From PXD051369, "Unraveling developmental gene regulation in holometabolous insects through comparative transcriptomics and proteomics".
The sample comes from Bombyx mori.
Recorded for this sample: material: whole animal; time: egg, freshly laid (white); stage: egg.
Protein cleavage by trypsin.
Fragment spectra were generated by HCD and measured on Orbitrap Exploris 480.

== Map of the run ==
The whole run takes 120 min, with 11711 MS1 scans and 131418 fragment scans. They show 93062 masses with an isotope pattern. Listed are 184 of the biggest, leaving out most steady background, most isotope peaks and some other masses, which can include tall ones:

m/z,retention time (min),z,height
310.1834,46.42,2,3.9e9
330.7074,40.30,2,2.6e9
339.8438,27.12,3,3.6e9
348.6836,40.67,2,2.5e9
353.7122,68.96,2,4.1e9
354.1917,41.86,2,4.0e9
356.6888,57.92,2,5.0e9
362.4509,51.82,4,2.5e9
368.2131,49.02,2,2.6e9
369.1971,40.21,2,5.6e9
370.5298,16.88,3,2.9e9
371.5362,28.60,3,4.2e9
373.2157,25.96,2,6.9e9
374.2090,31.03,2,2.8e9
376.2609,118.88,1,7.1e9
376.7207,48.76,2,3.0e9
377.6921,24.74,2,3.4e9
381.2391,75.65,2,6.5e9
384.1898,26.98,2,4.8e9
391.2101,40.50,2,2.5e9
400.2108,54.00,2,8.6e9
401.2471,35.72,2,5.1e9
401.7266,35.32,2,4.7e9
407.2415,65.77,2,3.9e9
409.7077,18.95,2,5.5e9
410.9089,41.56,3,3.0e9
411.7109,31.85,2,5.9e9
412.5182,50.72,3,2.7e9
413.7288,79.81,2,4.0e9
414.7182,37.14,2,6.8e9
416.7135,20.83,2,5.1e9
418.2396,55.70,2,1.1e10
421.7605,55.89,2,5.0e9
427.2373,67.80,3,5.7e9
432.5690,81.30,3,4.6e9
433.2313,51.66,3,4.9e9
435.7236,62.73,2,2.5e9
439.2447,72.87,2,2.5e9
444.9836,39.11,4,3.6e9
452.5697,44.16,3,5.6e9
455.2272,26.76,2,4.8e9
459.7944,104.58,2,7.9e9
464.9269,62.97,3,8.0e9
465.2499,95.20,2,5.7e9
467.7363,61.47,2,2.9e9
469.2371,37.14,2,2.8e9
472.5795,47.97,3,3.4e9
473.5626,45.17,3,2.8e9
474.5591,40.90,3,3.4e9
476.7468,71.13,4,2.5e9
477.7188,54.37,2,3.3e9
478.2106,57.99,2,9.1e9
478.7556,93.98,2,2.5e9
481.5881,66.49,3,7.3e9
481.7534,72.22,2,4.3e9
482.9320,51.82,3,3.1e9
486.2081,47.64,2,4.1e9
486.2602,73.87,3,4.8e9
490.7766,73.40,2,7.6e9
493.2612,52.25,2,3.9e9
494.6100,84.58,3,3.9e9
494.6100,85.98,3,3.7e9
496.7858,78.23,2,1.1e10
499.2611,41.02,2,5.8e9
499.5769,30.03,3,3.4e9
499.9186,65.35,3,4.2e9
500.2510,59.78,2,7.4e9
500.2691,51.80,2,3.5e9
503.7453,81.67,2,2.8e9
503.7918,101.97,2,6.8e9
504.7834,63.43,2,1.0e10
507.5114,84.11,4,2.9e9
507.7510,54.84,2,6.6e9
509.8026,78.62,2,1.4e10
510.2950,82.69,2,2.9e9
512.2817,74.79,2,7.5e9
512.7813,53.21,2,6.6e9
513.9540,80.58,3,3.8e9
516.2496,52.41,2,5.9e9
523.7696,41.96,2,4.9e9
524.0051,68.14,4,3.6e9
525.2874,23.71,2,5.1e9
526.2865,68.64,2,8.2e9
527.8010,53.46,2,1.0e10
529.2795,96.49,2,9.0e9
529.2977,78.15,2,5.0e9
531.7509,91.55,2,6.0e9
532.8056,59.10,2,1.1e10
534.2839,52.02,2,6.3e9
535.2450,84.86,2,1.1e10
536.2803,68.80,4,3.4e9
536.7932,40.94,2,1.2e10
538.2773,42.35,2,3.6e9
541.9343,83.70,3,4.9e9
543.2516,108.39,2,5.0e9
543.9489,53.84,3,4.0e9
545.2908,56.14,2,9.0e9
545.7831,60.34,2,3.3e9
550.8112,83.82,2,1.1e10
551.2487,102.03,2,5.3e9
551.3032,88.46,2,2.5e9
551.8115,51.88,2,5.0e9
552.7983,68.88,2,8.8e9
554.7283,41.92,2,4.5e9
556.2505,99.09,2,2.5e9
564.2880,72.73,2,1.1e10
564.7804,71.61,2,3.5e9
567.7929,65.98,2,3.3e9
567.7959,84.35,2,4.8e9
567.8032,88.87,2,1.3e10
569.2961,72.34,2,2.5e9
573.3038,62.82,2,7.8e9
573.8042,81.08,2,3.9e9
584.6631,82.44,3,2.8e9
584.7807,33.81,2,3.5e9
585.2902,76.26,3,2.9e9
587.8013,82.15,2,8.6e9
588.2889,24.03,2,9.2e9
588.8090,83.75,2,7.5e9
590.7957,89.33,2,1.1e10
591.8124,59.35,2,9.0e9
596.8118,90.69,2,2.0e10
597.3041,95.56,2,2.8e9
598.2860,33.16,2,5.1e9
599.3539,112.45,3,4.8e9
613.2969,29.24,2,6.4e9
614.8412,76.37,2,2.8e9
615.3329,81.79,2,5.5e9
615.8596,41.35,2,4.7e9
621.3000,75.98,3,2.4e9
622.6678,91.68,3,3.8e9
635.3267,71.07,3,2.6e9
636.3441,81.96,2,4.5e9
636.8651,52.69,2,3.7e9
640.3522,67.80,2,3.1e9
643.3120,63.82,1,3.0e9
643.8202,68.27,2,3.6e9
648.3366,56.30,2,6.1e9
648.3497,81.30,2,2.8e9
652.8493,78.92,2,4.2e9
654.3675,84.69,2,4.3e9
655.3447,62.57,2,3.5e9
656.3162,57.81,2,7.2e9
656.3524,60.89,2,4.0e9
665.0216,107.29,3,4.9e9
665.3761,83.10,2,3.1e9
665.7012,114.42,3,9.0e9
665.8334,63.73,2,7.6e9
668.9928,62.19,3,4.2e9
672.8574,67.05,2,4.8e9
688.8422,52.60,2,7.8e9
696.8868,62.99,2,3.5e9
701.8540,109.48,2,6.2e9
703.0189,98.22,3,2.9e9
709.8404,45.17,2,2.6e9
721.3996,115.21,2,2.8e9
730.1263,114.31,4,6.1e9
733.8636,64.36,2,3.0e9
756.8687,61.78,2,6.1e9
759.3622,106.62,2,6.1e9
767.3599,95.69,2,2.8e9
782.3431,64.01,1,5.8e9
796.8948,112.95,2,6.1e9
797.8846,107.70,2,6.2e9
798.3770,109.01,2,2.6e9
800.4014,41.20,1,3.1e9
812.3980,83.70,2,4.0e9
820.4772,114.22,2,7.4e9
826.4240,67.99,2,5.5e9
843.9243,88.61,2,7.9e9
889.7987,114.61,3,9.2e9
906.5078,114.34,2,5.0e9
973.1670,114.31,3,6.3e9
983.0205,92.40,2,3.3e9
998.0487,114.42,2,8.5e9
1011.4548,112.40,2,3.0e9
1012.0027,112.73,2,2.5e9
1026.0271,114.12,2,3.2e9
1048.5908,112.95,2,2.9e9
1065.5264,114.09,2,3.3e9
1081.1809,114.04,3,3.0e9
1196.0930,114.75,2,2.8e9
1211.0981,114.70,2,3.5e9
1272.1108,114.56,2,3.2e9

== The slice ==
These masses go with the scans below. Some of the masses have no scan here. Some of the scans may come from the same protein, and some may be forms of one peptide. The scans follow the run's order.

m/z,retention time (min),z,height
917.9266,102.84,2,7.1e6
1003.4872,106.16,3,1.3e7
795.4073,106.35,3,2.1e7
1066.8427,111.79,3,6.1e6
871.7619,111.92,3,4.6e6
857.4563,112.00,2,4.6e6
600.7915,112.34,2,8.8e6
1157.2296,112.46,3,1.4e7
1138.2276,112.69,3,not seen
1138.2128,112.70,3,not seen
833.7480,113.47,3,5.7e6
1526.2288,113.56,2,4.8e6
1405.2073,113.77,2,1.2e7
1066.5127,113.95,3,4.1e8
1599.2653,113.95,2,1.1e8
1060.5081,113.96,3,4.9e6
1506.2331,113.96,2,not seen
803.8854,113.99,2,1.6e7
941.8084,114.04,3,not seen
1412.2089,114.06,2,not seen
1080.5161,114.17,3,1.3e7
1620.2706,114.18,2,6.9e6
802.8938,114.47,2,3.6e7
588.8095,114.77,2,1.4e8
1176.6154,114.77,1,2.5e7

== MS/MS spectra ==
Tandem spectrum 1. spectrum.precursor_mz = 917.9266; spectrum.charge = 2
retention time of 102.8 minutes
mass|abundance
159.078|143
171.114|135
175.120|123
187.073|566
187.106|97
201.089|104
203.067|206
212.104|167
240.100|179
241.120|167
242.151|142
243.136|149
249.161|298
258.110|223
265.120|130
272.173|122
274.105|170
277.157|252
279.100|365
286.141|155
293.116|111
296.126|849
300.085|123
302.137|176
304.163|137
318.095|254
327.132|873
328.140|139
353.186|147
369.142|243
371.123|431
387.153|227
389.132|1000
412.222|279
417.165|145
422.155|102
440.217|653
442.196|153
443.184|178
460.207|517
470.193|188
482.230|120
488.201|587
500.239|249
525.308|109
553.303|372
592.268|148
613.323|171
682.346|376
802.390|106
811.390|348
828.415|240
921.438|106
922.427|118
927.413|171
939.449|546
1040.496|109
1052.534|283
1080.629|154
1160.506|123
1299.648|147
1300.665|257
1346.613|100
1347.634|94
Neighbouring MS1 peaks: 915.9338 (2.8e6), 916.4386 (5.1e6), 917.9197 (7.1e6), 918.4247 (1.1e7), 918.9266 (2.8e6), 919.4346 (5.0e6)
Interpreted peaks:
- y2, 296.126
- b2, 187.073
- b3, 274.105
- b4, 389.132
- b5, 488.201
- b9, 927.413
- b10, 1040.496
- y2-NH3, 279.100
- b4-H2O, 371.123
- b5-H2O, 470.193
- a2, 159.078
- a5, 460.207
- int. DSD-H2O, 300.085
- int. SDV, 302.137
- int. DSD, 318.095
- int. PND, 327.132
- int. EEQ-H2O, 369.142
- int. EEQ, 387.153
- int. DSDV, 417.165
- int. PNDI, 440.217
- int. LEEQ, 500.239
- int. PNDIL, 553.303
- int. PNDILE, 682.346
Sequence: ADSDVPNDILEEQLYN [fairly high, 90%]
From: Low molecular mass lipoprotein 3 (LP3, Q00802) (or a close relative)

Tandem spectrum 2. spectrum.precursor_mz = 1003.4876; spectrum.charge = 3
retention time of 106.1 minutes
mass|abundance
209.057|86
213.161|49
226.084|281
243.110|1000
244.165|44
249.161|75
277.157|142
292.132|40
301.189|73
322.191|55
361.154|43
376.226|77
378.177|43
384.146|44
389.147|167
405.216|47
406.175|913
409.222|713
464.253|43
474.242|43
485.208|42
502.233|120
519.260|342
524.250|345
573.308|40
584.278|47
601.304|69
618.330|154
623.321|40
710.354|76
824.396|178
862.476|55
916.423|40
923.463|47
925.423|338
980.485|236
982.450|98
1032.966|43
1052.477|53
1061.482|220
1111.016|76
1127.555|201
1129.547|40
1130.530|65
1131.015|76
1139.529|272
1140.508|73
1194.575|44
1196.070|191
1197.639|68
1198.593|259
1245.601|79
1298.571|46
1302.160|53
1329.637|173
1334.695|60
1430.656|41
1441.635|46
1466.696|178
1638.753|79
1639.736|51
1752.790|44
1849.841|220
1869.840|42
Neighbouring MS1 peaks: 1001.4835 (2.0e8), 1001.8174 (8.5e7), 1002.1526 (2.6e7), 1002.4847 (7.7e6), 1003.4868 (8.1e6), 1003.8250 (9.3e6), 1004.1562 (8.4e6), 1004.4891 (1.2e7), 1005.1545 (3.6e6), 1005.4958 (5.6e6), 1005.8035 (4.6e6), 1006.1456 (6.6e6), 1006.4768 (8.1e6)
Interpreted peaks:
- y2, 322.191
- y3, 409.222
- y4, 524.250
- y5, 623.321
- y6, 710.354
- y7, 824.396
- y8, 923.463
- y9, 980.485
- y10, 1127.555
- y11, 1198.593
- y12, 1329.637
- y13, 1466.696
- y15, 1638.753
- y16, 1752.790
- y17, 1849.841
- y17++, 925.423
- y18++, 982.450
- y19++, 1032.966
- y20++, 1061.482
- y21++, 1111.016
- y22++, 1139.529
- y23++, 1196.070
- y24++, 1245.601
- b2, 243.110
- b3, 406.175
- b4, 519.260
- b5, 618.330
- y17-H2O++, 916.423
- y20-H2O++, 1052.477
- y22-H2O++, 1130.530
- y22-NH3++, 1131.015
- b2-NH3, 226.084
- b3-NH3, 389.147
- b4-NH3, 502.233
- b5-NH3, 601.304
- a3, 378.177
- int. LV, 213.161
- int. YL-CO, 249.161
- int. YL, 277.157
- int. QY, 292.132
- int. YLV, 376.226
- int. QYL, 405.216
Sequence: NQYLVLGVGTNPNGDHMAFGVNSVDSFR [high, 99%]
From: a variant or close relative of Low molecular mass lipoprotein 3 (LP3, Q00802)
Apparently also in the isolation window: LSGGGDWHC[+57.0215]AYLLLYGPK, charge 2, m/z 1004.00; its peaks: y2 244.165, y3 301.189, y4 464.253, y10 1197.639, y11 1334.695, b13 1430.656

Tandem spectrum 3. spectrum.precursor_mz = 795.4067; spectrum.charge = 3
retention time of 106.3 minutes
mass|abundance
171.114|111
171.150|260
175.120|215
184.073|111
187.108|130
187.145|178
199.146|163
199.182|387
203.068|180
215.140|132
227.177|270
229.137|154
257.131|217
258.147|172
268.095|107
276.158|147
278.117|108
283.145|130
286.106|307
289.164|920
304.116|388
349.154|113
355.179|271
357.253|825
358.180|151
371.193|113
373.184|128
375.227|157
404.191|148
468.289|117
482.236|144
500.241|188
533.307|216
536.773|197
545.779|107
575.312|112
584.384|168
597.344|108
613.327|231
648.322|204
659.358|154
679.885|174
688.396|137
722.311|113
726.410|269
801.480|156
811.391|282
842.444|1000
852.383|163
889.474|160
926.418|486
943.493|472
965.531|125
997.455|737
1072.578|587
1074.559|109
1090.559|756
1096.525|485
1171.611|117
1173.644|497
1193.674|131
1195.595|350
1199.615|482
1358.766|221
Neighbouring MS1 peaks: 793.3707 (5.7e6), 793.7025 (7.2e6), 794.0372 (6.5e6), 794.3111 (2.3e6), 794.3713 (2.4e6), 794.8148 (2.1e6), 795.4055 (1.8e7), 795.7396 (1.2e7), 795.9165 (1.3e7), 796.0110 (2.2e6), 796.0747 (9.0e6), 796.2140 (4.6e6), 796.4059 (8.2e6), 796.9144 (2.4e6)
Interpreted peaks:
- y2, 276.158
- y3, 375.227
- y6, 648.322
- y7, 811.391
- y8, 926.418
- y9, 997.455
- y10, 1096.525
- y11, 1195.595
- b2, 227.177
- b5, 613.327
- b6, 726.410
- b7, 889.474
- b9, 1090.559
- y2-H2O, 258.147
- b10-H2O, 1171.611
- a2, 199.182
- int. EQL, 371.193
- int. LEEQ, 500.241
Sequence: ILEEQLYNSVVVADYDSAVEK [high, 99%]
From: Low molecular mass lipoprotein 3 (LP3, Q00802) (or a close relative)

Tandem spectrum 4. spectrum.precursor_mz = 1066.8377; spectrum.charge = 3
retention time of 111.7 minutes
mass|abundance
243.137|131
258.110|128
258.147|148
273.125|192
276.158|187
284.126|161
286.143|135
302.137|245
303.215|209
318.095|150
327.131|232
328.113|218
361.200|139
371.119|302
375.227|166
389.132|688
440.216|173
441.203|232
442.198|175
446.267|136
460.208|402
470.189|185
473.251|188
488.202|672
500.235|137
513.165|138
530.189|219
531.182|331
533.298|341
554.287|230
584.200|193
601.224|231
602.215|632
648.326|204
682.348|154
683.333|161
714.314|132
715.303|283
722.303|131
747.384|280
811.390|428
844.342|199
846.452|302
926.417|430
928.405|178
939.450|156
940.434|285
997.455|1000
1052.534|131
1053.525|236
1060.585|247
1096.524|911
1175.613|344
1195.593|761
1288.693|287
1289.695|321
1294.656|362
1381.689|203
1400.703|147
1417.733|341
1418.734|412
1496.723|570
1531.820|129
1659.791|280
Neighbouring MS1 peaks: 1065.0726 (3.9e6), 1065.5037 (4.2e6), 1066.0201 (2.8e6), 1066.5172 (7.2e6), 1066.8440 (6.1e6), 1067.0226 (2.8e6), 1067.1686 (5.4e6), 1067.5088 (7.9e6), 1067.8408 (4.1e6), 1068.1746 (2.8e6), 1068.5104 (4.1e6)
Against scan 3, the neutral mass is about 814.29 Da heavier. Recurring here: scan 3's y2, y3, y6, y7, y8, y9, y10 and y11.
Interpreted peaks:
- y2, 276.158
- y3, 375.227
- y4, 446.267
- y5, 533.298
- y6, 648.326
- y7, 811.390
- y8, 926.417
- y9, 997.455
- y10, 1096.524
- y11, 1195.593
- y12, 1294.656
- y13, 1381.689
- y14, 1496.723
- y15, 1659.791
- b4, 389.132
- b5, 488.202
- y2-H2O, 258.147
- y13-H2O++, 682.348
- b4-H2O, 371.119
- b5-H2O, 470.189
- a5, 460.208
- int. LE, 243.137
- int. EQ, 258.110
- int. SDV-H2O, 284.126
- int. VAD, 286.143
- int. SDV, 302.137
- int. DSD, 318.095
- int. PND, 327.131
- int. PNDI, 440.216
Sequence: ADSDVPNDILEEQLYN[+0.9840]SVVVADYDSAVEK [fairly high, 85%]; or ADSDVPN[+0.9840]DILEEQLYNSVVVADYDSAVEK [very low, 10%]
The doubt is over which residue is modified.
From: Low molecular mass lipoprotein 3 (LP3, Q00802) (or a close relative)

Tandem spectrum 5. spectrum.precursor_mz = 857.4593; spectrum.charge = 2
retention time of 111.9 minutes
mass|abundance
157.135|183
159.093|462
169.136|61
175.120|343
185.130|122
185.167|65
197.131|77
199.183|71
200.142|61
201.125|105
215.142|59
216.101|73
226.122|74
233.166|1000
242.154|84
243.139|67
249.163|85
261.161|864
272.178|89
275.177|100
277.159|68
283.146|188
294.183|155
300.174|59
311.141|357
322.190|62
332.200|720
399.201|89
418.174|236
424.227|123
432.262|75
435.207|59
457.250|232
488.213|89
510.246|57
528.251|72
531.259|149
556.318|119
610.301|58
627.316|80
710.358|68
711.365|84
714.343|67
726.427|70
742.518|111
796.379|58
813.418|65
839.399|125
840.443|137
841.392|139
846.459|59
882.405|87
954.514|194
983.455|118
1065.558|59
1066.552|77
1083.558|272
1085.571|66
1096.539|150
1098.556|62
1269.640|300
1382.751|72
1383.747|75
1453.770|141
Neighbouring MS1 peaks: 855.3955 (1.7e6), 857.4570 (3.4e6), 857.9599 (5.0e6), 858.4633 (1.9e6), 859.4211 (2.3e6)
Interpreted peaks:
- y2, 294.183
- y3, 457.250
- y4, 556.318
- y5, 726.427
- y7, 954.514
- y8, 1083.558
- y9, 1269.640
- y11, 1453.770
- b2, 261.161
- b3, 332.200
- y2-NH3, 277.159
- a2, 233.166
- int. IA-CO, 157.135
- int. IA, 185.130
- int. LW-CO, 272.178
- int. YF-CO, 283.146
- int. LW, 300.174
- int. YF, 311.141
- int. NNK[+42.0106], 399.201
- imm(W), 159.093
Sequence: FIALWENNK[+42.0106]VYFK [fairly high, 90%]
From: a variant or close relative of Low molecular mass lipoprotein 3 (LP3, Q00802)

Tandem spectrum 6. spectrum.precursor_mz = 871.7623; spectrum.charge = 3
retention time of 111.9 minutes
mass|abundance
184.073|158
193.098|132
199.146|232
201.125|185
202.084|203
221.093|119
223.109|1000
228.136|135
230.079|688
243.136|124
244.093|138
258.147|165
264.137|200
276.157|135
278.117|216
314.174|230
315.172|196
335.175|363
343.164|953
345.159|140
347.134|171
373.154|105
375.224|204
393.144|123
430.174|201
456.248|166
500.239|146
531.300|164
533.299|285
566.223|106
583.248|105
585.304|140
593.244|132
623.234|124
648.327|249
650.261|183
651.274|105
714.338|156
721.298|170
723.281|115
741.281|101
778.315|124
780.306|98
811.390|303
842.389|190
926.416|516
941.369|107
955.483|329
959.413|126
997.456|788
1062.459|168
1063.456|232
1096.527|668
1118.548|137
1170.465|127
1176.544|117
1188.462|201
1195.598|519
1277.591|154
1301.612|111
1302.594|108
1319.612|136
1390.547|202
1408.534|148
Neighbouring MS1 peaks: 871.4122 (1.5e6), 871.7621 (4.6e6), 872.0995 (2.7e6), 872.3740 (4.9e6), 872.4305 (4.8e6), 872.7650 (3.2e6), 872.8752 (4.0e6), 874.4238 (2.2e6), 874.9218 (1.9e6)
Compared with scan 3, this peptide measures about 229.07 Da heavier. Shared peaks include that scan's y2, y3, y6, y7, y8, y9, y10 and y11. Shifted by that mass: that scan's b2 to 456.248 (b4 here), b5 to 842.389 (b7 here), b6 to 955.483 (b8 here), b7 to 1118.548 (b9 here), b9 to 1319.612 (b11 here).
Interpreted peaks:
- y2, 276.157
- y3, 375.224
- y5, 533.299
- y6, 648.327
- y7, 811.390
- y8, 926.416
- y9, 997.456
- y10, 1096.527
- y11, 1195.598
- b2, 230.079
- b3, 343.164
- b4, 456.248
- b6, 714.338
- b7, 842.389
- b8, 955.483
- b9, 1118.548
- b11, 1319.612
- y2-H2O, 258.147
- b11-H2O, 1301.612
- b11-NH3, 1302.594
- a2, 202.084
- a3, 315.172
- int. VV, 199.146
- int. LE, 243.136
- int. YN, 278.117
- int. LEEQ, 500.239
Sequence: NDILEEQLYNSVVVADYDSAVEK [high, 99%]
From: Low molecular mass lipoprotein 3 (LP3, Q00802) (or a close relative)

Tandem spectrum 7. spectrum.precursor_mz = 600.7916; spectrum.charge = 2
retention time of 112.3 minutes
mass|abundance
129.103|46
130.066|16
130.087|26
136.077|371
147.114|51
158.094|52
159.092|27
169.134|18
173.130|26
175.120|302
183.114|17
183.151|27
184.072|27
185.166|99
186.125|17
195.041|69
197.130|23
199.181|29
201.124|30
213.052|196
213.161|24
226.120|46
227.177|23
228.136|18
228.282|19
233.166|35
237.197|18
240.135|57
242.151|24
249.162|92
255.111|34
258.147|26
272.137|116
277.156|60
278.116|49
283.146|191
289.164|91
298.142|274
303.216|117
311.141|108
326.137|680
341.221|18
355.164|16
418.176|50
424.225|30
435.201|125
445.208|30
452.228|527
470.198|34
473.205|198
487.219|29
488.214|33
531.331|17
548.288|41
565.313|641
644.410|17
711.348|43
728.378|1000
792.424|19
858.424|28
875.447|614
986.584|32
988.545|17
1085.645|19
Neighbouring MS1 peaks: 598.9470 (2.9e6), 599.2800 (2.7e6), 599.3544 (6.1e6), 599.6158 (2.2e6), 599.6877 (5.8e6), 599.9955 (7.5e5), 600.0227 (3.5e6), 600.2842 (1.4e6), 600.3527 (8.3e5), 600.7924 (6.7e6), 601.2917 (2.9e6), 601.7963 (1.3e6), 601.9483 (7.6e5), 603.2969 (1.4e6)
Interpreted peaks:
- y1, 175.120
- y2, 289.164
- y3, 452.228
- y4, 565.313
- y5, 728.378
- y6, 875.447
- b2, 213.052
- b3, 326.137
- b4, 473.205
- y1-NH3, 158.094
- y2-NH3, 272.137
- y3-NH3, 435.201
- y4-NH3, 548.288
- y5-NH3, 711.348
- y6-NH3, 858.424
- b2-H2O, 195.041
- a3, 298.142
- a4, 445.208
- int. YI-CO, 249.162
- int. YI, 277.156
- int. YN, 278.116
- int. FY-CO, 283.146
- int. FY, 311.141
- int. LFY, 424.225
- imm(Y), 136.077
Sequence: DN[-17.0265]LFYIYNR [medium, 75%]
From: a variant or close relative of Low molecular mass lipoprotein 3 (LP3, Q00802), if the peptide is right

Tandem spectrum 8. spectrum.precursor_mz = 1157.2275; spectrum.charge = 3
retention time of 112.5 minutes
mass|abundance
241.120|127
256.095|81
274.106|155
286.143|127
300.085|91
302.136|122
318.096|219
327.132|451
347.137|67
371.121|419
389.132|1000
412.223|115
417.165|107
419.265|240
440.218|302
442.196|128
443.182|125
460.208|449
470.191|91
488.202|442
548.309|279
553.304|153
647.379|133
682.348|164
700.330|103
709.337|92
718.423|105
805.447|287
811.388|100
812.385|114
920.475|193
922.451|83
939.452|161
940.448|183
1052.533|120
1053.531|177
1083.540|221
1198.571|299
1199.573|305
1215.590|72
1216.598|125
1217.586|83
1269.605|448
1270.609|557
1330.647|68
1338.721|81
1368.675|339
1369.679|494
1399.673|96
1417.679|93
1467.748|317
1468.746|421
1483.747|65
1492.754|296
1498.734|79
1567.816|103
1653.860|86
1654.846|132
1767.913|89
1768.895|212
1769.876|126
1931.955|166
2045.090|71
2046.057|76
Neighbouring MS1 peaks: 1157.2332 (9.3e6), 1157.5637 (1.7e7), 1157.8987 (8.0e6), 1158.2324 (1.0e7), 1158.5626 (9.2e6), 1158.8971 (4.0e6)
Against scan 1, this peptide measures about 1634.82 Da heavier. Recurring here: that scan's b3, b4 and b5.
Interpreted peaks:
- y3, 419.265
- y4, 548.309
- y5, 647.379
- y6, 718.423
- y7, 805.447
- y8, 920.475
- y9, 1083.540
- y10, 1198.571
- y11, 1269.605
- y12, 1368.675
- y13, 1467.748
- y15, 1653.860
- y21++, 1215.590
- b3, 274.106
- b4, 389.132
- b5, 488.202
- b3-H2O, 256.095
- b4-H2O, 371.121
- b5-H2O, 470.191
- a5, 460.208
- int. VAD, 286.143
- int. DSD-H2O, 300.085
- int. SDV, 302.136
- int. DSD, 318.096
- int. PND, 327.132
- int. DSDV, 417.165
- int. PNDI, 440.218
- int. PNDIL, 553.304
- int. PNDILE, 682.348
- y10 M+1, 1199.573
- y11 M+1, 1270.609
- y12 M+1, 1369.679
- y13 M+1, 1468.746
Sequence: ADSDVPNDILEEQLYNSVVVADYDSAVEK[+57.0215]SK [medium, 65%]; or ADSDVPNDILEEQLYNSVVVADYDSAVEKSK[+57.0215] [very low, 5%]
The doubt is over which residue is modified.
From: Low molecular mass lipoprotein 3 (LP3, Q00802) (or a close relative), if the peptide is right

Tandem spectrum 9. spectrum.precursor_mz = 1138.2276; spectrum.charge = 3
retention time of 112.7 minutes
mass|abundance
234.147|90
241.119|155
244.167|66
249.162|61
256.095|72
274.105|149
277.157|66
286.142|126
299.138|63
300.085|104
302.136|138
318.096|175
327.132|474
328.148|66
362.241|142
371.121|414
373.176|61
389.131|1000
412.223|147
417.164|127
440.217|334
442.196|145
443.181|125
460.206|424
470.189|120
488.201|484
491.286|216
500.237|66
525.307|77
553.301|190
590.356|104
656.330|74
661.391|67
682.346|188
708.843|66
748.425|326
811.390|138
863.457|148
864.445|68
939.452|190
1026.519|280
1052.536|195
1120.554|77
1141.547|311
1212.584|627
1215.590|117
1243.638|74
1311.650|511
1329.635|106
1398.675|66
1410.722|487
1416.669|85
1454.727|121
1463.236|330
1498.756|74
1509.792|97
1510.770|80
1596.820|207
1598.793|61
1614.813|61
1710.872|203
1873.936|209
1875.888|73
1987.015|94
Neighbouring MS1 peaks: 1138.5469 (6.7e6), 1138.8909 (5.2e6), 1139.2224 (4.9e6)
Relative to scan 1, this peptide measures about 1577.82 Da heavier. Shared peaks include that scan's b3, b4 and b5. Shifted by that mass: that scan's y2 to 1873.936 (y17 here).
Interpreted peaks:
- y2, 234.147
- y3, 362.241
- y4, 491.286
- y5, 590.356
- y6, 661.391
- y7, 748.425
- y8, 863.457
- y9, 1026.519
- y10, 1141.547
- y11, 1212.584
- y12, 1311.650
- y12++, 656.330
- y13, 1410.722
- y14, 1509.792
- y15, 1596.820
- y16, 1710.872
- y17, 1873.936
- y18, 1987.015
- y22++, 1243.638
- y26++, 1463.236
- b3, 274.105
- b4, 389.131
- b5, 488.201
- y26-NH3++, 1454.727
- b3-H2O, 256.095
- b4-H2O, 371.121
- b5-H2O, 470.189
- a5, 460.206
- int. LY-CO, 249.162
- int. LY, 277.157
- int. VAD, 286.142
- int. DSD-H2O, 300.085
- int. SDV, 302.136
- int. DSD, 318.096
- int. PND, 327.132
- int. DSAV, 373.176
- int. DSDV, 417.164
- int. PNDI, 440.217
- int. LEEQ, 500.237
- int. PNDIL, 553.301
- int. PNDILE, 682.346
Sequence: ADSDVPNDILEEQLYNSVVVADYDSAVEKSK [fairly high, 90%]
From: Low molecular mass lipoprotein 3 (LP3, Q00802) (or a close relative)

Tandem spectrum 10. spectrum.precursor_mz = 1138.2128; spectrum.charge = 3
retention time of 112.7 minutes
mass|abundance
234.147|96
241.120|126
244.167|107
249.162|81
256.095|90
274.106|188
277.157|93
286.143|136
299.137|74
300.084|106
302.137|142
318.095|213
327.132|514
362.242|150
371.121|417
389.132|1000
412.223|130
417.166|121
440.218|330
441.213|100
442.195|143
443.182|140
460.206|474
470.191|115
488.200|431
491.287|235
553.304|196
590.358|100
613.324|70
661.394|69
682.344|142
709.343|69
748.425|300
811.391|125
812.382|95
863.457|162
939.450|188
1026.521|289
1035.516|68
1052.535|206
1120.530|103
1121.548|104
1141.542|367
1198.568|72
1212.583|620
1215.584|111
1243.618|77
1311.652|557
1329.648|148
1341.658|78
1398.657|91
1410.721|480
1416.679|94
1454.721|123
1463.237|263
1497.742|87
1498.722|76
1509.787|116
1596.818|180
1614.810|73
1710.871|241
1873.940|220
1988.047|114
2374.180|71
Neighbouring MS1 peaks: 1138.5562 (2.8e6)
Same precursor as scan 9 and at about the same time. The peaks in common include that scan's y12, y13, y14, y15, y16, y17, y22++ and y26++.
Interpreted peaks:
- y2, 234.147
- y3, 362.242
- y4, 491.287
- y5, 590.358
- y6, 661.394
- y7, 748.425
- y8, 863.457
- y9, 1026.521
- y10, 1141.542
- y11, 1212.583
- y12, 1311.652
- y13, 1410.721
- y14, 1509.787
- y15, 1596.818
- y16, 1710.871
- y17, 1873.940
- y22++, 1243.618
- y26++, 1463.237
- b3, 274.106
- b4, 389.132
- b5, 488.200
- y26-NH3++, 1454.721
- b3-H2O, 256.095
- b4-H2O, 371.121
- b5-H2O, 470.191
- a5, 460.206
- int. LY-CO, 249.162
- int. LY, 277.157
- int. VAD, 286.143
- int. DSD-H2O, 300.084
- int. SDV, 302.137
- int. DSD, 318.095
- int. PND, 327.132
- int. DSDV, 417.166
- int. PNDI, 440.218
- int. PNDIL, 553.304
- int. PNDILE, 682.344
Sequence: ADSDVPNDILEEQLYNSVVVADYDSAVEKSK [fairly high, 90%]
From: Low molecular mass lipoprotein 3 (LP3, Q00802) (or a close relative)

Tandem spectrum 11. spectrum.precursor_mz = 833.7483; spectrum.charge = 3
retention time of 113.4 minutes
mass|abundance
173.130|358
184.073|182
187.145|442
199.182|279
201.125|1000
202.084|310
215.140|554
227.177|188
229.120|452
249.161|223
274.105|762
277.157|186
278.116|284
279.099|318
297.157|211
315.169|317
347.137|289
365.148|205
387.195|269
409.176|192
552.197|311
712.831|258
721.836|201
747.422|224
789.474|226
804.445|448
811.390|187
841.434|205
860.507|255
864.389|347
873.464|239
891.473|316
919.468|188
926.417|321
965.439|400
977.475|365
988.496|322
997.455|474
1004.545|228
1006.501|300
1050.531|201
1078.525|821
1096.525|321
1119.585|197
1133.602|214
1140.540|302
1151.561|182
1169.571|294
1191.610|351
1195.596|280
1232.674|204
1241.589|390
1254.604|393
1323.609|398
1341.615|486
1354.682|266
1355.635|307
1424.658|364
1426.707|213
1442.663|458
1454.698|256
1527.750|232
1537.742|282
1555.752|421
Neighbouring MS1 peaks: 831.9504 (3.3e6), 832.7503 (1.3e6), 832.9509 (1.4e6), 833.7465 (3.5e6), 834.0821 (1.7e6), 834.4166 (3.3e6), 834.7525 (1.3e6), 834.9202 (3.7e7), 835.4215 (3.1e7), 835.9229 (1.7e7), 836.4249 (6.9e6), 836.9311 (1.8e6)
Compared with scan 6, the neutral mass is about 114.04 Da lighter. Recurring here: that scan's y7, y8, y9, y10 and y11. Moved by the same mass: scan 6's b3 to 229.120 (b2 here), b8 to 841.434 (b7 here).
Interpreted peaks:
- y7, 811.390
- y8, 926.417
- y9, 997.455
- y10, 1096.525
- y11, 1195.596
- b2, 229.120
- b7, 841.434
- a2, 201.125
Sequence: DILEEQLYNSVVVADYDSAVEK [fairly high, 90%]
From: Low molecular mass lipoprotein 3 (LP3, Q00802) (or a close relative)

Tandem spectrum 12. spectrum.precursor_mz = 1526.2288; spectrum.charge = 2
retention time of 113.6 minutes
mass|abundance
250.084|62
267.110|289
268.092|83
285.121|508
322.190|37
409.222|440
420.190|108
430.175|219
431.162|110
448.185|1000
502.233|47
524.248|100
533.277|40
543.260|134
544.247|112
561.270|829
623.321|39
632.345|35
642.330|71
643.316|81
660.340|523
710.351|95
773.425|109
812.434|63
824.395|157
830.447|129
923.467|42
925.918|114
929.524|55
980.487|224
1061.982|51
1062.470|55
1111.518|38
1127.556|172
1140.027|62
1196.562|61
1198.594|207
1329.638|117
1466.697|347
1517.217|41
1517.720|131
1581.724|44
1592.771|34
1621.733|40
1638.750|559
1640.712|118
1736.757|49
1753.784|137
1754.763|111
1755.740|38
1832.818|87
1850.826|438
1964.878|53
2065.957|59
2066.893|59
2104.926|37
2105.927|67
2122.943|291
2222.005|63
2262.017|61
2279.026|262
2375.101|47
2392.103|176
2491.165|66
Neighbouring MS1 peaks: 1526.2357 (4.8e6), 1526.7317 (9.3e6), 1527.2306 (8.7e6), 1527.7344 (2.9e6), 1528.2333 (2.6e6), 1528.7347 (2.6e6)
Interpreted peaks:
- y2, 322.190
- y3, 409.222
- y4, 524.248
- y5, 623.321
- y6, 710.351
- y7, 824.395
- y8, 923.467
- y9, 980.487
- y10, 1127.556
- y11, 1198.594
- y12, 1329.638
- y13, 1466.697
- y14, 1581.724
- y15, 1638.750
- y17-NH3, 1832.818
- y20-NH3, 2104.926
- precursor-H2O++, 1517.217
- precursor-NH3++, 1517.720
- y20-NH3 M+1, 2105.927
Sequence: [+43.0058]-NQYLVLGVGTNPNGDHMAFGVNSVDSFR [low, 45%]
From: a variant or close relative of Low molecular mass lipoprotein 3 (LP3, Q00802), if the peptide is right

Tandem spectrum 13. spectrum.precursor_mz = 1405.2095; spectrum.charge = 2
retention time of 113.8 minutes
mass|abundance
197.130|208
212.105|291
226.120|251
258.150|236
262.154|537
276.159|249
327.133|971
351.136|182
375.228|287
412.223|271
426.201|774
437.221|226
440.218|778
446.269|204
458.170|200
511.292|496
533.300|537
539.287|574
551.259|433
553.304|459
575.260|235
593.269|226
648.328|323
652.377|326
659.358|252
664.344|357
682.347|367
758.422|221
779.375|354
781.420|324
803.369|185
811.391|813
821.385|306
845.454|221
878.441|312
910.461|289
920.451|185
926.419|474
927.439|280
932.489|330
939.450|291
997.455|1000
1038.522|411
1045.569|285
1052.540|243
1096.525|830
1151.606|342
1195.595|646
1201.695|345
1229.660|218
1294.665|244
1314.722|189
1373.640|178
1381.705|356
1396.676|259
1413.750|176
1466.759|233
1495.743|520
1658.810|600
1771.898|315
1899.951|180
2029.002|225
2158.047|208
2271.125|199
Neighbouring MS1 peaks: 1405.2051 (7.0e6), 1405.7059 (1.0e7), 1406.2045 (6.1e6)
Relative to scan 6, this peptide measures about 196.14 Da heavier. Recurring here: that scan's y3, y5, y6, y7, y8, y9, y10 and y11. Moved by the same mass: that scan's b4 to 652.377 (b6 here), b6 to 910.461 (b8 here), b7 to 1038.522 (b9 here), b8 to 1151.606 (b10 here).
Interpreted peaks:
- y2, 276.159
- y3, 375.228
- y4, 446.269
- y5, 533.300
- y6, 648.328
- y7, 811.391
- y8, 926.419
- y9, 997.455
- y10, 1096.525
- y11, 1195.595
- y12, 1294.665
- y13, 1381.705
- y14, 1495.743
- y15, 1658.810
- y16, 1771.898
- y17, 1899.951
- y18, 2029.002
- y19, 2158.047
- y20, 2271.125
- b2, 197.130
- b4, 426.201
- b5, 539.287
- b6, 652.377
- b7, 781.420
- b8, 910.461
- b9, 1038.522
- b10, 1151.606
- y2-H2O, 258.150
- y13-H2O++, 682.347
- y15-NH3++, 821.385
- a5, 511.292
- int. PN, 212.105
- int. PND, 327.133
- int. PNDI, 440.218
- int. PNDIL, 553.304
Sequence: VPNDILEEQLYNSVVVADYDSAVEK [fairly high, 90%]
From: Low molecular mass lipoprotein 3 (LP3, Q00802) (or a close relative)

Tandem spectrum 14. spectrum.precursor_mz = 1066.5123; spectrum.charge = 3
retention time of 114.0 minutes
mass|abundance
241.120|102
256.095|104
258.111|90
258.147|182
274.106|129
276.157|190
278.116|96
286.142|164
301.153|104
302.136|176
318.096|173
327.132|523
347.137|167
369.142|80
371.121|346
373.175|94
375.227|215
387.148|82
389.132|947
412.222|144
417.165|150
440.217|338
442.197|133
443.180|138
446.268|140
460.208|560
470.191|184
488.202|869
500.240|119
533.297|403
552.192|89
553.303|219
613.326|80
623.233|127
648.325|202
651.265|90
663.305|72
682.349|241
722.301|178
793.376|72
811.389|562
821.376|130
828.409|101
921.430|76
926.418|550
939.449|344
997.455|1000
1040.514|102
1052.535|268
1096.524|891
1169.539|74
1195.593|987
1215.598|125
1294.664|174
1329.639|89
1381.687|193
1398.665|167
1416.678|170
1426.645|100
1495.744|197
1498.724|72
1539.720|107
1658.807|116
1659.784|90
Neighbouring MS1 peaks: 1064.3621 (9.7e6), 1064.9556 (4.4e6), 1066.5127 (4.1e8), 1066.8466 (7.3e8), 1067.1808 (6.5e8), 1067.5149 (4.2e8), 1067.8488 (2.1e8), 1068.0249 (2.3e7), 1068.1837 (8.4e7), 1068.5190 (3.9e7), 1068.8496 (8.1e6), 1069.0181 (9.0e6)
Against scan 4, this peptide measures about 0.98 Da lighter. Shared peaks include that scan's y6, y7, y8, y9, y10, y11, y12 and y13. Shifted by that mass: scan 4's y14 to 1495.744, y15 to 1658.807.
Interpreted peaks:
- y2, 276.157
- y3, 375.227
- y4, 446.268
- y5, 533.297
- y6, 648.325
- y7, 811.389
- y8, 926.418
- y9, 997.455
- y10, 1096.524
- y11, 1195.593
- y12, 1294.664
- y13, 1381.687
- y14, 1495.744
- y15, 1658.807
- b3, 274.106
- b4, 389.132
- b5, 488.202
- b11, 1169.539
- b13, 1426.645
- b14, 1539.720
- y2-H2O, 258.147
- y7-H2O, 793.376
- y13-H2O++, 682.349
- b3-H2O, 256.095
- b4-H2O, 371.121
- b5-H2O, 470.191
- a5, 460.208
- int. EQ, 258.111
- int. YN, 278.116
- int. VAD, 286.142
- int. NSV, 301.153
- int. SDV, 302.136
- int. DSD, 318.096
- int. PND, 327.132
- int. DSAV, 373.175
- int. DSDV, 417.165
- int. PNDI, 440.217
- int. LEEQ, 500.240
- int. PNDIL, 553.303
Sequence: ADSDVPNDILEEQLYNSVVVADYDSAVEK [high, 99%]
From: Low molecular mass lipoprotein 3 (LP3, Q00802) (or a close relative)

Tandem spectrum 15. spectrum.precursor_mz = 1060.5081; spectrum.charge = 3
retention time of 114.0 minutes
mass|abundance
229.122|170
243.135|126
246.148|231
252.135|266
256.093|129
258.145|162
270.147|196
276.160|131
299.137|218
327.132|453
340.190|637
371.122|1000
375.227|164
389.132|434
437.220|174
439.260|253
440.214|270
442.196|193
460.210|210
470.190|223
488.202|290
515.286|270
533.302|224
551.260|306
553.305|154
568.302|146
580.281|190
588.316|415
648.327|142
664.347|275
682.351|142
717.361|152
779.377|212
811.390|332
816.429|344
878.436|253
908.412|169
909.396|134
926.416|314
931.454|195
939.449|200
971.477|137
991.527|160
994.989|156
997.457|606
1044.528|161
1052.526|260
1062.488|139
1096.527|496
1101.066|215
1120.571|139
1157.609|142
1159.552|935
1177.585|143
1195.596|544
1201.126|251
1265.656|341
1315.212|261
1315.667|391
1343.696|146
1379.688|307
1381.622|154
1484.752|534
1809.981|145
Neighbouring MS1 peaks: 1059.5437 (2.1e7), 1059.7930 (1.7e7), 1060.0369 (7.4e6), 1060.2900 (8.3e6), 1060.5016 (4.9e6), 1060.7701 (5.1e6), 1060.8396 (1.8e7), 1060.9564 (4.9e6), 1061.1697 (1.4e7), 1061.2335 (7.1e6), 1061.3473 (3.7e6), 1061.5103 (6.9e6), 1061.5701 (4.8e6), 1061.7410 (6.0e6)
Interpreted peaks: -
Sequence: none found

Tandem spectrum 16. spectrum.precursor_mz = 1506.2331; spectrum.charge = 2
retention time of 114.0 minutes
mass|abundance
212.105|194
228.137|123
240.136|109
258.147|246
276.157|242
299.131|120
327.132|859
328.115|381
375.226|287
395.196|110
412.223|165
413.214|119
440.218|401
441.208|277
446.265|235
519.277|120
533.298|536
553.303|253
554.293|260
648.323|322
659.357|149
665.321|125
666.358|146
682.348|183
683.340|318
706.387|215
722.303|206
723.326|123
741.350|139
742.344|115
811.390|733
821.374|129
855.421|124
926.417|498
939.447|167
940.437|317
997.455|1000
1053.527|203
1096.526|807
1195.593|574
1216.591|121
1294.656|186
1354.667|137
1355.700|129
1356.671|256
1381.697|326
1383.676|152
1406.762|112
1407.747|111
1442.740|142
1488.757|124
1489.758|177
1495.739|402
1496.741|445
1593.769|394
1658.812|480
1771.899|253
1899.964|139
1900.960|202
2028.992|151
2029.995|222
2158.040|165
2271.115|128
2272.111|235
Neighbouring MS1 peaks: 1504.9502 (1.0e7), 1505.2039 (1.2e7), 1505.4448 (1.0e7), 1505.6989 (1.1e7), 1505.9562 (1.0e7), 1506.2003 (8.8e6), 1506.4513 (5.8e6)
Against scan 14, this peptide measures about 186.06 Da lighter. Recurring here: that scan's y8, y9, y10, y11, y12, y13, y14 and y15.
Interpreted peaks:
- y2, 276.157
- y3, 375.226
- y4, 446.265
- y5, 533.298
- y6, 648.323
- y7, 811.390
- y8, 926.417
- y9, 997.455
- y10, 1096.526
- y11, 1195.593
- y12, 1294.656
- y13, 1381.697
- y14, 1495.739
- y15, 1658.812
- y16, 1771.899
- y17, 1899.964
- y18, 2028.992
- y19, 2158.040
- y20, 2271.115
- b7, 741.350
- y2-H2O, 258.147
- y13-H2O++, 682.348
- int. PN, 212.105
- int. PND, 327.132
- int. PNDI, 440.218
- int. PNDIL, 553.303
- y14 M+1, 1496.741
- y17 M+1, 1900.960
- y18 M+1, 2029.995
- y20 M+1, 2272.111
Sequence: SDVPNDILEEQLYNSVVVADYDSAVEK [high, 99%]
From: Low molecular mass lipoprotein 3 (LP3, Q00802) (or a close relative)

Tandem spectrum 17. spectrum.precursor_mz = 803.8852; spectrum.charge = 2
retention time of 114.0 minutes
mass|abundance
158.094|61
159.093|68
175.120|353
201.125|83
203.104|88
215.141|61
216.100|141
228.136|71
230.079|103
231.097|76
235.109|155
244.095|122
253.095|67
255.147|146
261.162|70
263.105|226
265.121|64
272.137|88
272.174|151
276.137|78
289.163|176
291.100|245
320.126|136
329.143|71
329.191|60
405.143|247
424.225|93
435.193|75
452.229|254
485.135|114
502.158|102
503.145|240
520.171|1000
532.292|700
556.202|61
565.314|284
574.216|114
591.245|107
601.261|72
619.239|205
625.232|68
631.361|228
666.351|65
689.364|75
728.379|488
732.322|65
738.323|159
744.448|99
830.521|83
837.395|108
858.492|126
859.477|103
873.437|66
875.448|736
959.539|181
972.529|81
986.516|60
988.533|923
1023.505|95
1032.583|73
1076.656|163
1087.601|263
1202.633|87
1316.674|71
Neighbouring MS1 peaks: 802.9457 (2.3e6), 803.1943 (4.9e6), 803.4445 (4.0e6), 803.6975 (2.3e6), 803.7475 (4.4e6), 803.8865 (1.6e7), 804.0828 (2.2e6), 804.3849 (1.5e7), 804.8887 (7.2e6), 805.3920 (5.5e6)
Interpreted peaks:
- y1, 175.120
- y2, 289.163
- y3, 452.229
- y4, 565.314
- y5, 728.379
- y6, 875.448
- y7, 988.533
- b5, 619.239
- b6, 732.322
- y1-NH3, 158.094
- y2-NH3, 272.137
- a5, 591.245
- int. LFY, 424.225
Sequence: YDKDN[-17.0265]LFYIYNR [low, 55%]
From: a variant or close relative of Low molecular mass lipoprotein 3 (LP3, Q00802), if the peptide is right

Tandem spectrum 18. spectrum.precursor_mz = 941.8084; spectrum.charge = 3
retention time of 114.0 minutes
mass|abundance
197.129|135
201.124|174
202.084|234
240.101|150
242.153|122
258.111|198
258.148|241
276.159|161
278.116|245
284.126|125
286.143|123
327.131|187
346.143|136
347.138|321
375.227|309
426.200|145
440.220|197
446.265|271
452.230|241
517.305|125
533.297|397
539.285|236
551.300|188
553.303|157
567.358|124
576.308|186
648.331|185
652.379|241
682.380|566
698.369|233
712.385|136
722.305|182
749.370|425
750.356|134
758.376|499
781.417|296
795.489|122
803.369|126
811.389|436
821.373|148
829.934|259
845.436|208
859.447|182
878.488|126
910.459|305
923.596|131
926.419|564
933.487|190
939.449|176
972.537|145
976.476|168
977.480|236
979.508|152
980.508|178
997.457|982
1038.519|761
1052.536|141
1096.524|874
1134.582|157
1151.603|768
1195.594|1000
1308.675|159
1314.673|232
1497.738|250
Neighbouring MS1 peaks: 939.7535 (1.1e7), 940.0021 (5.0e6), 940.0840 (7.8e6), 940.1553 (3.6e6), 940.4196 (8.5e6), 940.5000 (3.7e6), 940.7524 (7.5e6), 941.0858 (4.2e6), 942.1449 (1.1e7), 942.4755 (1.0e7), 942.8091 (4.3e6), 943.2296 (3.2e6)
Interpreted peaks:
- y2, 276.159
- y3, 375.227
- y4, 446.265
- y5, 533.297
- y6, 648.331
- y7, 811.389
- y8, 926.419
- y9, 997.457
- y10, 1096.524
- y11, 1195.594
- y12, 1308.675
- b2, 197.129
- b4, 426.200
- b5, 539.285
- b6, 652.379
- b7, 781.417
- b8, 910.459
- b9, 1038.519
- b10, 1151.603
- b11, 1314.673
- y2-H2O, 258.148
- b10-NH3, 1134.582
- b13-H2O, 1497.738
- int. SI, 201.124
- int. NS, 202.084
- int. EQ-H2O, 240.101
- int. QL, 242.153
- int. EQ, 258.111
- int. YN, 278.116
- int. VAD, 286.143
- int. PND, 327.131
- int. PNDI, 440.220
- int. PNDIL, 553.303
Sequence: VPNDILEEQLYNSIVVADYDSAVEK [high, 99%]
From: a variant or close relative of Low molecular mass lipoprotein 3 (LP3, Q00802)

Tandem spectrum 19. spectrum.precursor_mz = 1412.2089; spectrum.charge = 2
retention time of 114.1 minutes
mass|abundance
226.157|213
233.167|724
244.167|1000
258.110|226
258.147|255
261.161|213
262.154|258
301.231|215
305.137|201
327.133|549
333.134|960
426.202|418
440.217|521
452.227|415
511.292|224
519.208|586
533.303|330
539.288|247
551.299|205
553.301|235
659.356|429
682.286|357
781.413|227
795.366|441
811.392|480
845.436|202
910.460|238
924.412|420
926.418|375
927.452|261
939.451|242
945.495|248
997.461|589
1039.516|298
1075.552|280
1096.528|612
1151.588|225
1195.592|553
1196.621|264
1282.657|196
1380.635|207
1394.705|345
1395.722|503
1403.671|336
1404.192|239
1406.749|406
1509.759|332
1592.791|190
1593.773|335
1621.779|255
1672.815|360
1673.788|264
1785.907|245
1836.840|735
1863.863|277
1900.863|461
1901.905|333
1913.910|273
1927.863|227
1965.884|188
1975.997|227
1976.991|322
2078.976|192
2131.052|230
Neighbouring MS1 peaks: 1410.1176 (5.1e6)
Same neutral mass as scan 18, at another charge and at about the same time. Shared peaks include scan 18's b7, b8, y5, y7, y8, y9, y10 and y11.
Interpreted peaks:
- y5, 533.303
- y7, 811.392
- y8, 926.418
- y9, 997.461
- y10, 1096.528
- y11, 1195.592
- y13, 1395.722
- y14, 1509.759
- y15, 1672.815
- y16, 1785.907
- b4, 426.202
- b5, 539.288
- b7, 781.413
- b8, 910.460
- y2-H2O, 258.147
- a5, 511.292
- int. PND, 327.133
- int. PNDI, 440.217
- int. PNDIL, 553.301
Sequence: VPNDILEEQLYNSIVVADYDSAVEK [high, 99%]
From: a variant or close relative of Low molecular mass lipoprotein 3 (LP3, Q00802)

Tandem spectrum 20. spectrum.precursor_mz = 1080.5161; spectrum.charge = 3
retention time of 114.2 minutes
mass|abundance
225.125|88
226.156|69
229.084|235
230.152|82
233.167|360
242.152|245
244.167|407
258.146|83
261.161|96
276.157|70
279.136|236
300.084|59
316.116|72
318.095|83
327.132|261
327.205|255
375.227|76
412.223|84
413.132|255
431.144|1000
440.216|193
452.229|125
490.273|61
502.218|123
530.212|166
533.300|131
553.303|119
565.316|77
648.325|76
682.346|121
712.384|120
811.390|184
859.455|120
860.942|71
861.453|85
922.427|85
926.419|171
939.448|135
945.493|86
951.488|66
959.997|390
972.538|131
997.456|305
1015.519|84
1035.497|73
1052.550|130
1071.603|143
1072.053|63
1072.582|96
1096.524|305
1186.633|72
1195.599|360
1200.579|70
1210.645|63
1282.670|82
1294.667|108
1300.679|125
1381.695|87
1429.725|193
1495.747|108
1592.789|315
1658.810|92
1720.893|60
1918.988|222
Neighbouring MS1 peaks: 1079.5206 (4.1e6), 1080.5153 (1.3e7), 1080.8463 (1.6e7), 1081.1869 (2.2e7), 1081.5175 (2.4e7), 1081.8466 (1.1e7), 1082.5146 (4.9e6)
Relative to scan 14, the neutral mass is about 42.01 Da heavier. Shared peaks include scan 14's y8, y9, y10, y11, y12, y13, y14 and y15. Moved by the same mass: that scan's b3 to 316.116, b4 to 431.144, b5 to 530.212.
Interpreted peaks:
- y2, 276.157
- y3, 375.227
- y5, 533.300
- y6, 648.325
- y7, 811.390
- y8, 926.419
- y9, 997.456
- y10, 1096.524
- y11, 1195.599
- y12, 1294.667
- y13, 1381.695
- y14, 1495.747
- y15, 1658.810
- b2, 229.084
- b3, 316.116
- b4, 431.144
- b5, 530.212
- y2-H2O, 258.146
- y13-H2O++, 682.346
- b4-H2O, 413.132
- a5, 502.218
- int. DSD-H2O, 300.084
- int. DSD, 318.095
- int. PND, 327.132
- int. PNDI, 440.216
- int. PNDIL, 553.303
Sequence: [+42.0106]-ADSDVPNDILEEQLYNSVVVADYDSAVEK [high, 99%]
From: Low molecular mass lipoprotein 3 (LP3, Q00802) (or a close relative)

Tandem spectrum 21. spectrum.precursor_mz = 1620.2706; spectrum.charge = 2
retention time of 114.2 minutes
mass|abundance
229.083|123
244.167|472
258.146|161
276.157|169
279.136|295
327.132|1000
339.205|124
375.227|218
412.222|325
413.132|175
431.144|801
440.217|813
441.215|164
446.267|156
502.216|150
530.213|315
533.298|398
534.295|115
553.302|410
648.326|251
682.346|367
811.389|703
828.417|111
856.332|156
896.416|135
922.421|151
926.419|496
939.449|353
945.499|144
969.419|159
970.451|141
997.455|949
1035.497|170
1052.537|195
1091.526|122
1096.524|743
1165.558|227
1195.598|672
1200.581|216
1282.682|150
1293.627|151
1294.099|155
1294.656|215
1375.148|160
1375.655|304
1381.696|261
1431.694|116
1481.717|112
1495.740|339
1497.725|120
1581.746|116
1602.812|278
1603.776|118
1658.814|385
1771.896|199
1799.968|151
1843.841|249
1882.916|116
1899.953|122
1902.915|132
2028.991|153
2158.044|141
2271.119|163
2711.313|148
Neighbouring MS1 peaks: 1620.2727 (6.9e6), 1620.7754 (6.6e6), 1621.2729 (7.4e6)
Same neutral mass as scan 20, at another charge and at about the same time. Shared peaks include that scan's y8, y9, y10, y11, y12, y13, y14 and y15.
Interpreted peaks:
- y2, 276.157
- y3, 375.227
- y4, 446.267
- y5, 533.298
- y6, 648.326
- y7, 811.389
- y8, 926.419
- y9, 997.455
- y10, 1096.524
- y11, 1195.598
- y12, 1294.656
- y13, 1381.696
- y14, 1495.740
- y15, 1658.814
- y16, 1771.896
- y17, 1899.953
- y18, 2028.991
- y19, 2158.044
- y20, 2271.119
- b2, 229.083
- b4, 431.144
- b5, 530.213
- b8, 856.332
- b9, 969.419
- b14, 1581.746
- y2-H2O, 258.146
- y17-NH3, 1882.916
- y27-NH3++, 1497.725
- b4-H2O, 413.132
- a5, 502.216
- int. PND, 327.132
- int. PNDI, 440.217
- int. PNDIL, 553.302
- int. PNDILE, 682.346
Sequence: [+42.0106]-ADSDVPNDILEEQLYNSVVVADYDSAVEK [high, 99%]
From: Low molecular mass lipoprotein 3 (LP3, Q00802) (or a close relative)

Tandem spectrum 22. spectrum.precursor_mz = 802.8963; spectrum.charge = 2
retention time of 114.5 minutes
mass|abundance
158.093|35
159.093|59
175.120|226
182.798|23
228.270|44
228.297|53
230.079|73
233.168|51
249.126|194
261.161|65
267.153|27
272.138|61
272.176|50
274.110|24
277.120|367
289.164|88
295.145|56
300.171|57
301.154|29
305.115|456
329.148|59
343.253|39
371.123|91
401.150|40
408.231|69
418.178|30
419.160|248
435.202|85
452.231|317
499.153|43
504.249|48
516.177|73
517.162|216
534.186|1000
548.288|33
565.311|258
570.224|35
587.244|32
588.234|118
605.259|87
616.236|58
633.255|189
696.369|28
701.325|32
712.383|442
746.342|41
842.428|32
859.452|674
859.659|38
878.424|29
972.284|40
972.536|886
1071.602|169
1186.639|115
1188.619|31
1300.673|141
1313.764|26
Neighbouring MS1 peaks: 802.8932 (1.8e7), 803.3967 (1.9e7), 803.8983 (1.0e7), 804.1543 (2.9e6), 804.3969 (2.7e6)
Interpreted peaks:
- y1, 175.120
- y2, 289.164
- y3, 452.231
- y4, 565.311
- y5, 712.383
- y6, 859.452
- y7, 972.536
- y8, 1071.602
- y9, 1186.639
- y10, 1300.673
- b2, 305.115
- b3, 419.160
- b4, 534.186
- b5, 633.255
- b6, 746.342
- y1-NH3, 158.093
- y2-NH3, 272.138
- y3-NH3, 435.202
- y4-NH3, 548.288
- y6-NH3, 842.428
- b3-H2O, 401.150
- b4-H2O, 516.177
- b4-NH3, 517.162
- a2, 277.120
- a5, 605.259
- int. DN, 230.079
- int. LF-CO, 233.168
- int. LF, 261.161
- int. FF-CO, 267.153
- int. FF, 295.145
- int. NDV, 329.148
- int. LFF, 408.231
Sequence: [+26.0157]-YDNDVLFFIYNR [medium, 80%]
From: a variant or close relative of Low molecular mass lipoprotein 3 (LP3, Q00802), if the peptide is right

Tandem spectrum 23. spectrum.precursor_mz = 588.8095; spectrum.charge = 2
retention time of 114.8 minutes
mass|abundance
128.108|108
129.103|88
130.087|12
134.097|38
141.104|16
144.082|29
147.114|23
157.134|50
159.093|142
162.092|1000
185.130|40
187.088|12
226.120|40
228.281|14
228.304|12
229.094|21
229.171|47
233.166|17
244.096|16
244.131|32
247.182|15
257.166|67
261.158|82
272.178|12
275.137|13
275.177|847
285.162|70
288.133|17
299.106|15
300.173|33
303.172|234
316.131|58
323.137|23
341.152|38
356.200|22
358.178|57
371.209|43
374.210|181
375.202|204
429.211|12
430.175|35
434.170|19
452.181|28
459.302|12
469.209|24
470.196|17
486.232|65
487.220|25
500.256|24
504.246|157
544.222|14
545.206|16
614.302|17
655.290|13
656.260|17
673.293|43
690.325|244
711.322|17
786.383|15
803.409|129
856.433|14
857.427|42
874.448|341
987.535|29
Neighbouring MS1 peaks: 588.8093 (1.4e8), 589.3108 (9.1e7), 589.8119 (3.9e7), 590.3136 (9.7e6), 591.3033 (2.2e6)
Interpreted peaks:
- y1, 147.114
- y2, 261.158
- y3, 375.202
- y4, 504.246
- y5, 690.325
- y6, 803.409
- y7, 874.448
- y8, 987.535
- b2, 303.172
- b3, 374.210
- y1-H2O, 129.103
- y1-NH3, 130.087
- y2-NH3, 244.131
- y3-NH3, 358.178
- y4-H2O, 486.232
- y4-NH3, 487.220
- y5-NH3, 673.293
- y6-NH3, 786.383
- y7-H2O, 856.433
- y7-NH3, 857.427
- y7-NH3++, 429.211
- b2-H2O, 285.162
- b3-H2O, 356.200
- a1, 162.092
- a2, 275.177
- int. IA-CO, 157.134
- int. IA, 185.130
- int. NN, 229.094
- int. EN, 244.096
- int. LW-CO, 272.178
- int. LW, 300.173
- int. WE, 316.131
- int. ALW, 371.209
- int. WEN, 430.175
- int. ALWE, 500.256
- int. WENN, 544.222
- imm(W), 159.093
Sequence: [+42.0106]-FIALWENNK [fairly high, 85%]
From: a variant or close relative of Low molecular mass lipoprotein 3 (LP3, Q00802)

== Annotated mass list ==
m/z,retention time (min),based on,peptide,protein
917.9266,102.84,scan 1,ADSDVPNDILEEQLYN,LP3 (or a close relative)
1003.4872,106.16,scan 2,NQYLVLGVGTNPNGDHMAFGVNSVDSFR,a variant or close relative of LP3
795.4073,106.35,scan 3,ILEEQLYNSVVVADYDSAVEK,LP3 (or a close relative)
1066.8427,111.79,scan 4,ADSDVPNDILEEQLYN[+0.9840]SVVVADYDSAVEK (site uncertain),LP3 (or a close relative)
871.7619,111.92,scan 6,NDILEEQLYNSVVVADYDSAVEK,LP3 (or a close relative)
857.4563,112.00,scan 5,FIALWENNK[+42.0106]VYFK,a variant or close relative of LP3
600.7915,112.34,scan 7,DN[-17.0265]LFYIYNR (uncertain),"a variant or close relative of LP3, if the peptide is right"
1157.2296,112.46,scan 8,ADSDVPNDILEEQLYNSVVVADYDSAVEK[+57.0215]SK (uncertain),"LP3 (or a close relative), if the peptide is right"
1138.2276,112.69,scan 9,ADSDVPNDILEEQLYNSVVVADYDSAVEKSK,LP3 (or a close relative)
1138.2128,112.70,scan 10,ADSDVPNDILEEQLYNSVVVADYDSAVEKSK,LP3 (or a close relative)
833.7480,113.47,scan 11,DILEEQLYNSVVVADYDSAVEK,LP3 (or a close relative)
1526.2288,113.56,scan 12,[+43.0058]-NQYLVLGVGTNPNGDHMAFGVNSVDSFR (only a guess),"a variant or close relative of LP3, if the peptide is right"
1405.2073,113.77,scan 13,VPNDILEEQLYNSVVVADYDSAVEK,LP3 (or a close relative)
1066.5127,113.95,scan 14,ADSDVPNDILEEQLYNSVVVADYDSAVEK,LP3 (or a close relative)
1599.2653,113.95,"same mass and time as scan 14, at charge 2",ADSDVPNDILEEQLYNSVVVADYDSAVEK,LP3 (or a close relative)
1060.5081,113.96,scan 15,not assigned,-
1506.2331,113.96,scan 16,SDVPNDILEEQLYNSVVVADYDSAVEK,LP3 (or a close relative)
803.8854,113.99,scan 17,YDKDN[-17.0265]LFYIYNR (uncertain),"a variant or close relative of LP3, if the peptide is right"
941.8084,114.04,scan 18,VPNDILEEQLYNSIVVADYDSAVEK,a variant or close relative of LP3
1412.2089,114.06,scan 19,VPNDILEEQLYNSIVVADYDSAVEK,a variant or close relative of LP3
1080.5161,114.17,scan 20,[+42.0106]-ADSDVPNDILEEQLYNSVVVADYDSAVEK,LP3 (or a close relative)
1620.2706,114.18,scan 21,[+42.0106]-ADSDVPNDILEEQLYNSVVVADYDSAVEK,LP3 (or a close relative)
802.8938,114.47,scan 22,[+26.0157]-YDNDVLFFIYNR (uncertain),"a variant or close relative of LP3, if the peptide is right"
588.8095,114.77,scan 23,[+42.0106]-FIALWENNK,a variant or close relative of LP3
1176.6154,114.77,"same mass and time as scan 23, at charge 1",[+42.0106]-FIALWENNK,a variant or close relative of LP3

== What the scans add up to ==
- Scans 1, 2, 3, 4, 5, 6, 9, 10, 11, 13, 14, 16, 18, 19, 20, 21 and 23: 12 peptides of Low molecular mass lipoprotein 3 (LP3, Q00802) or of its close relatives. Scans 7, 8, 12, 17 and 22 may belong here too.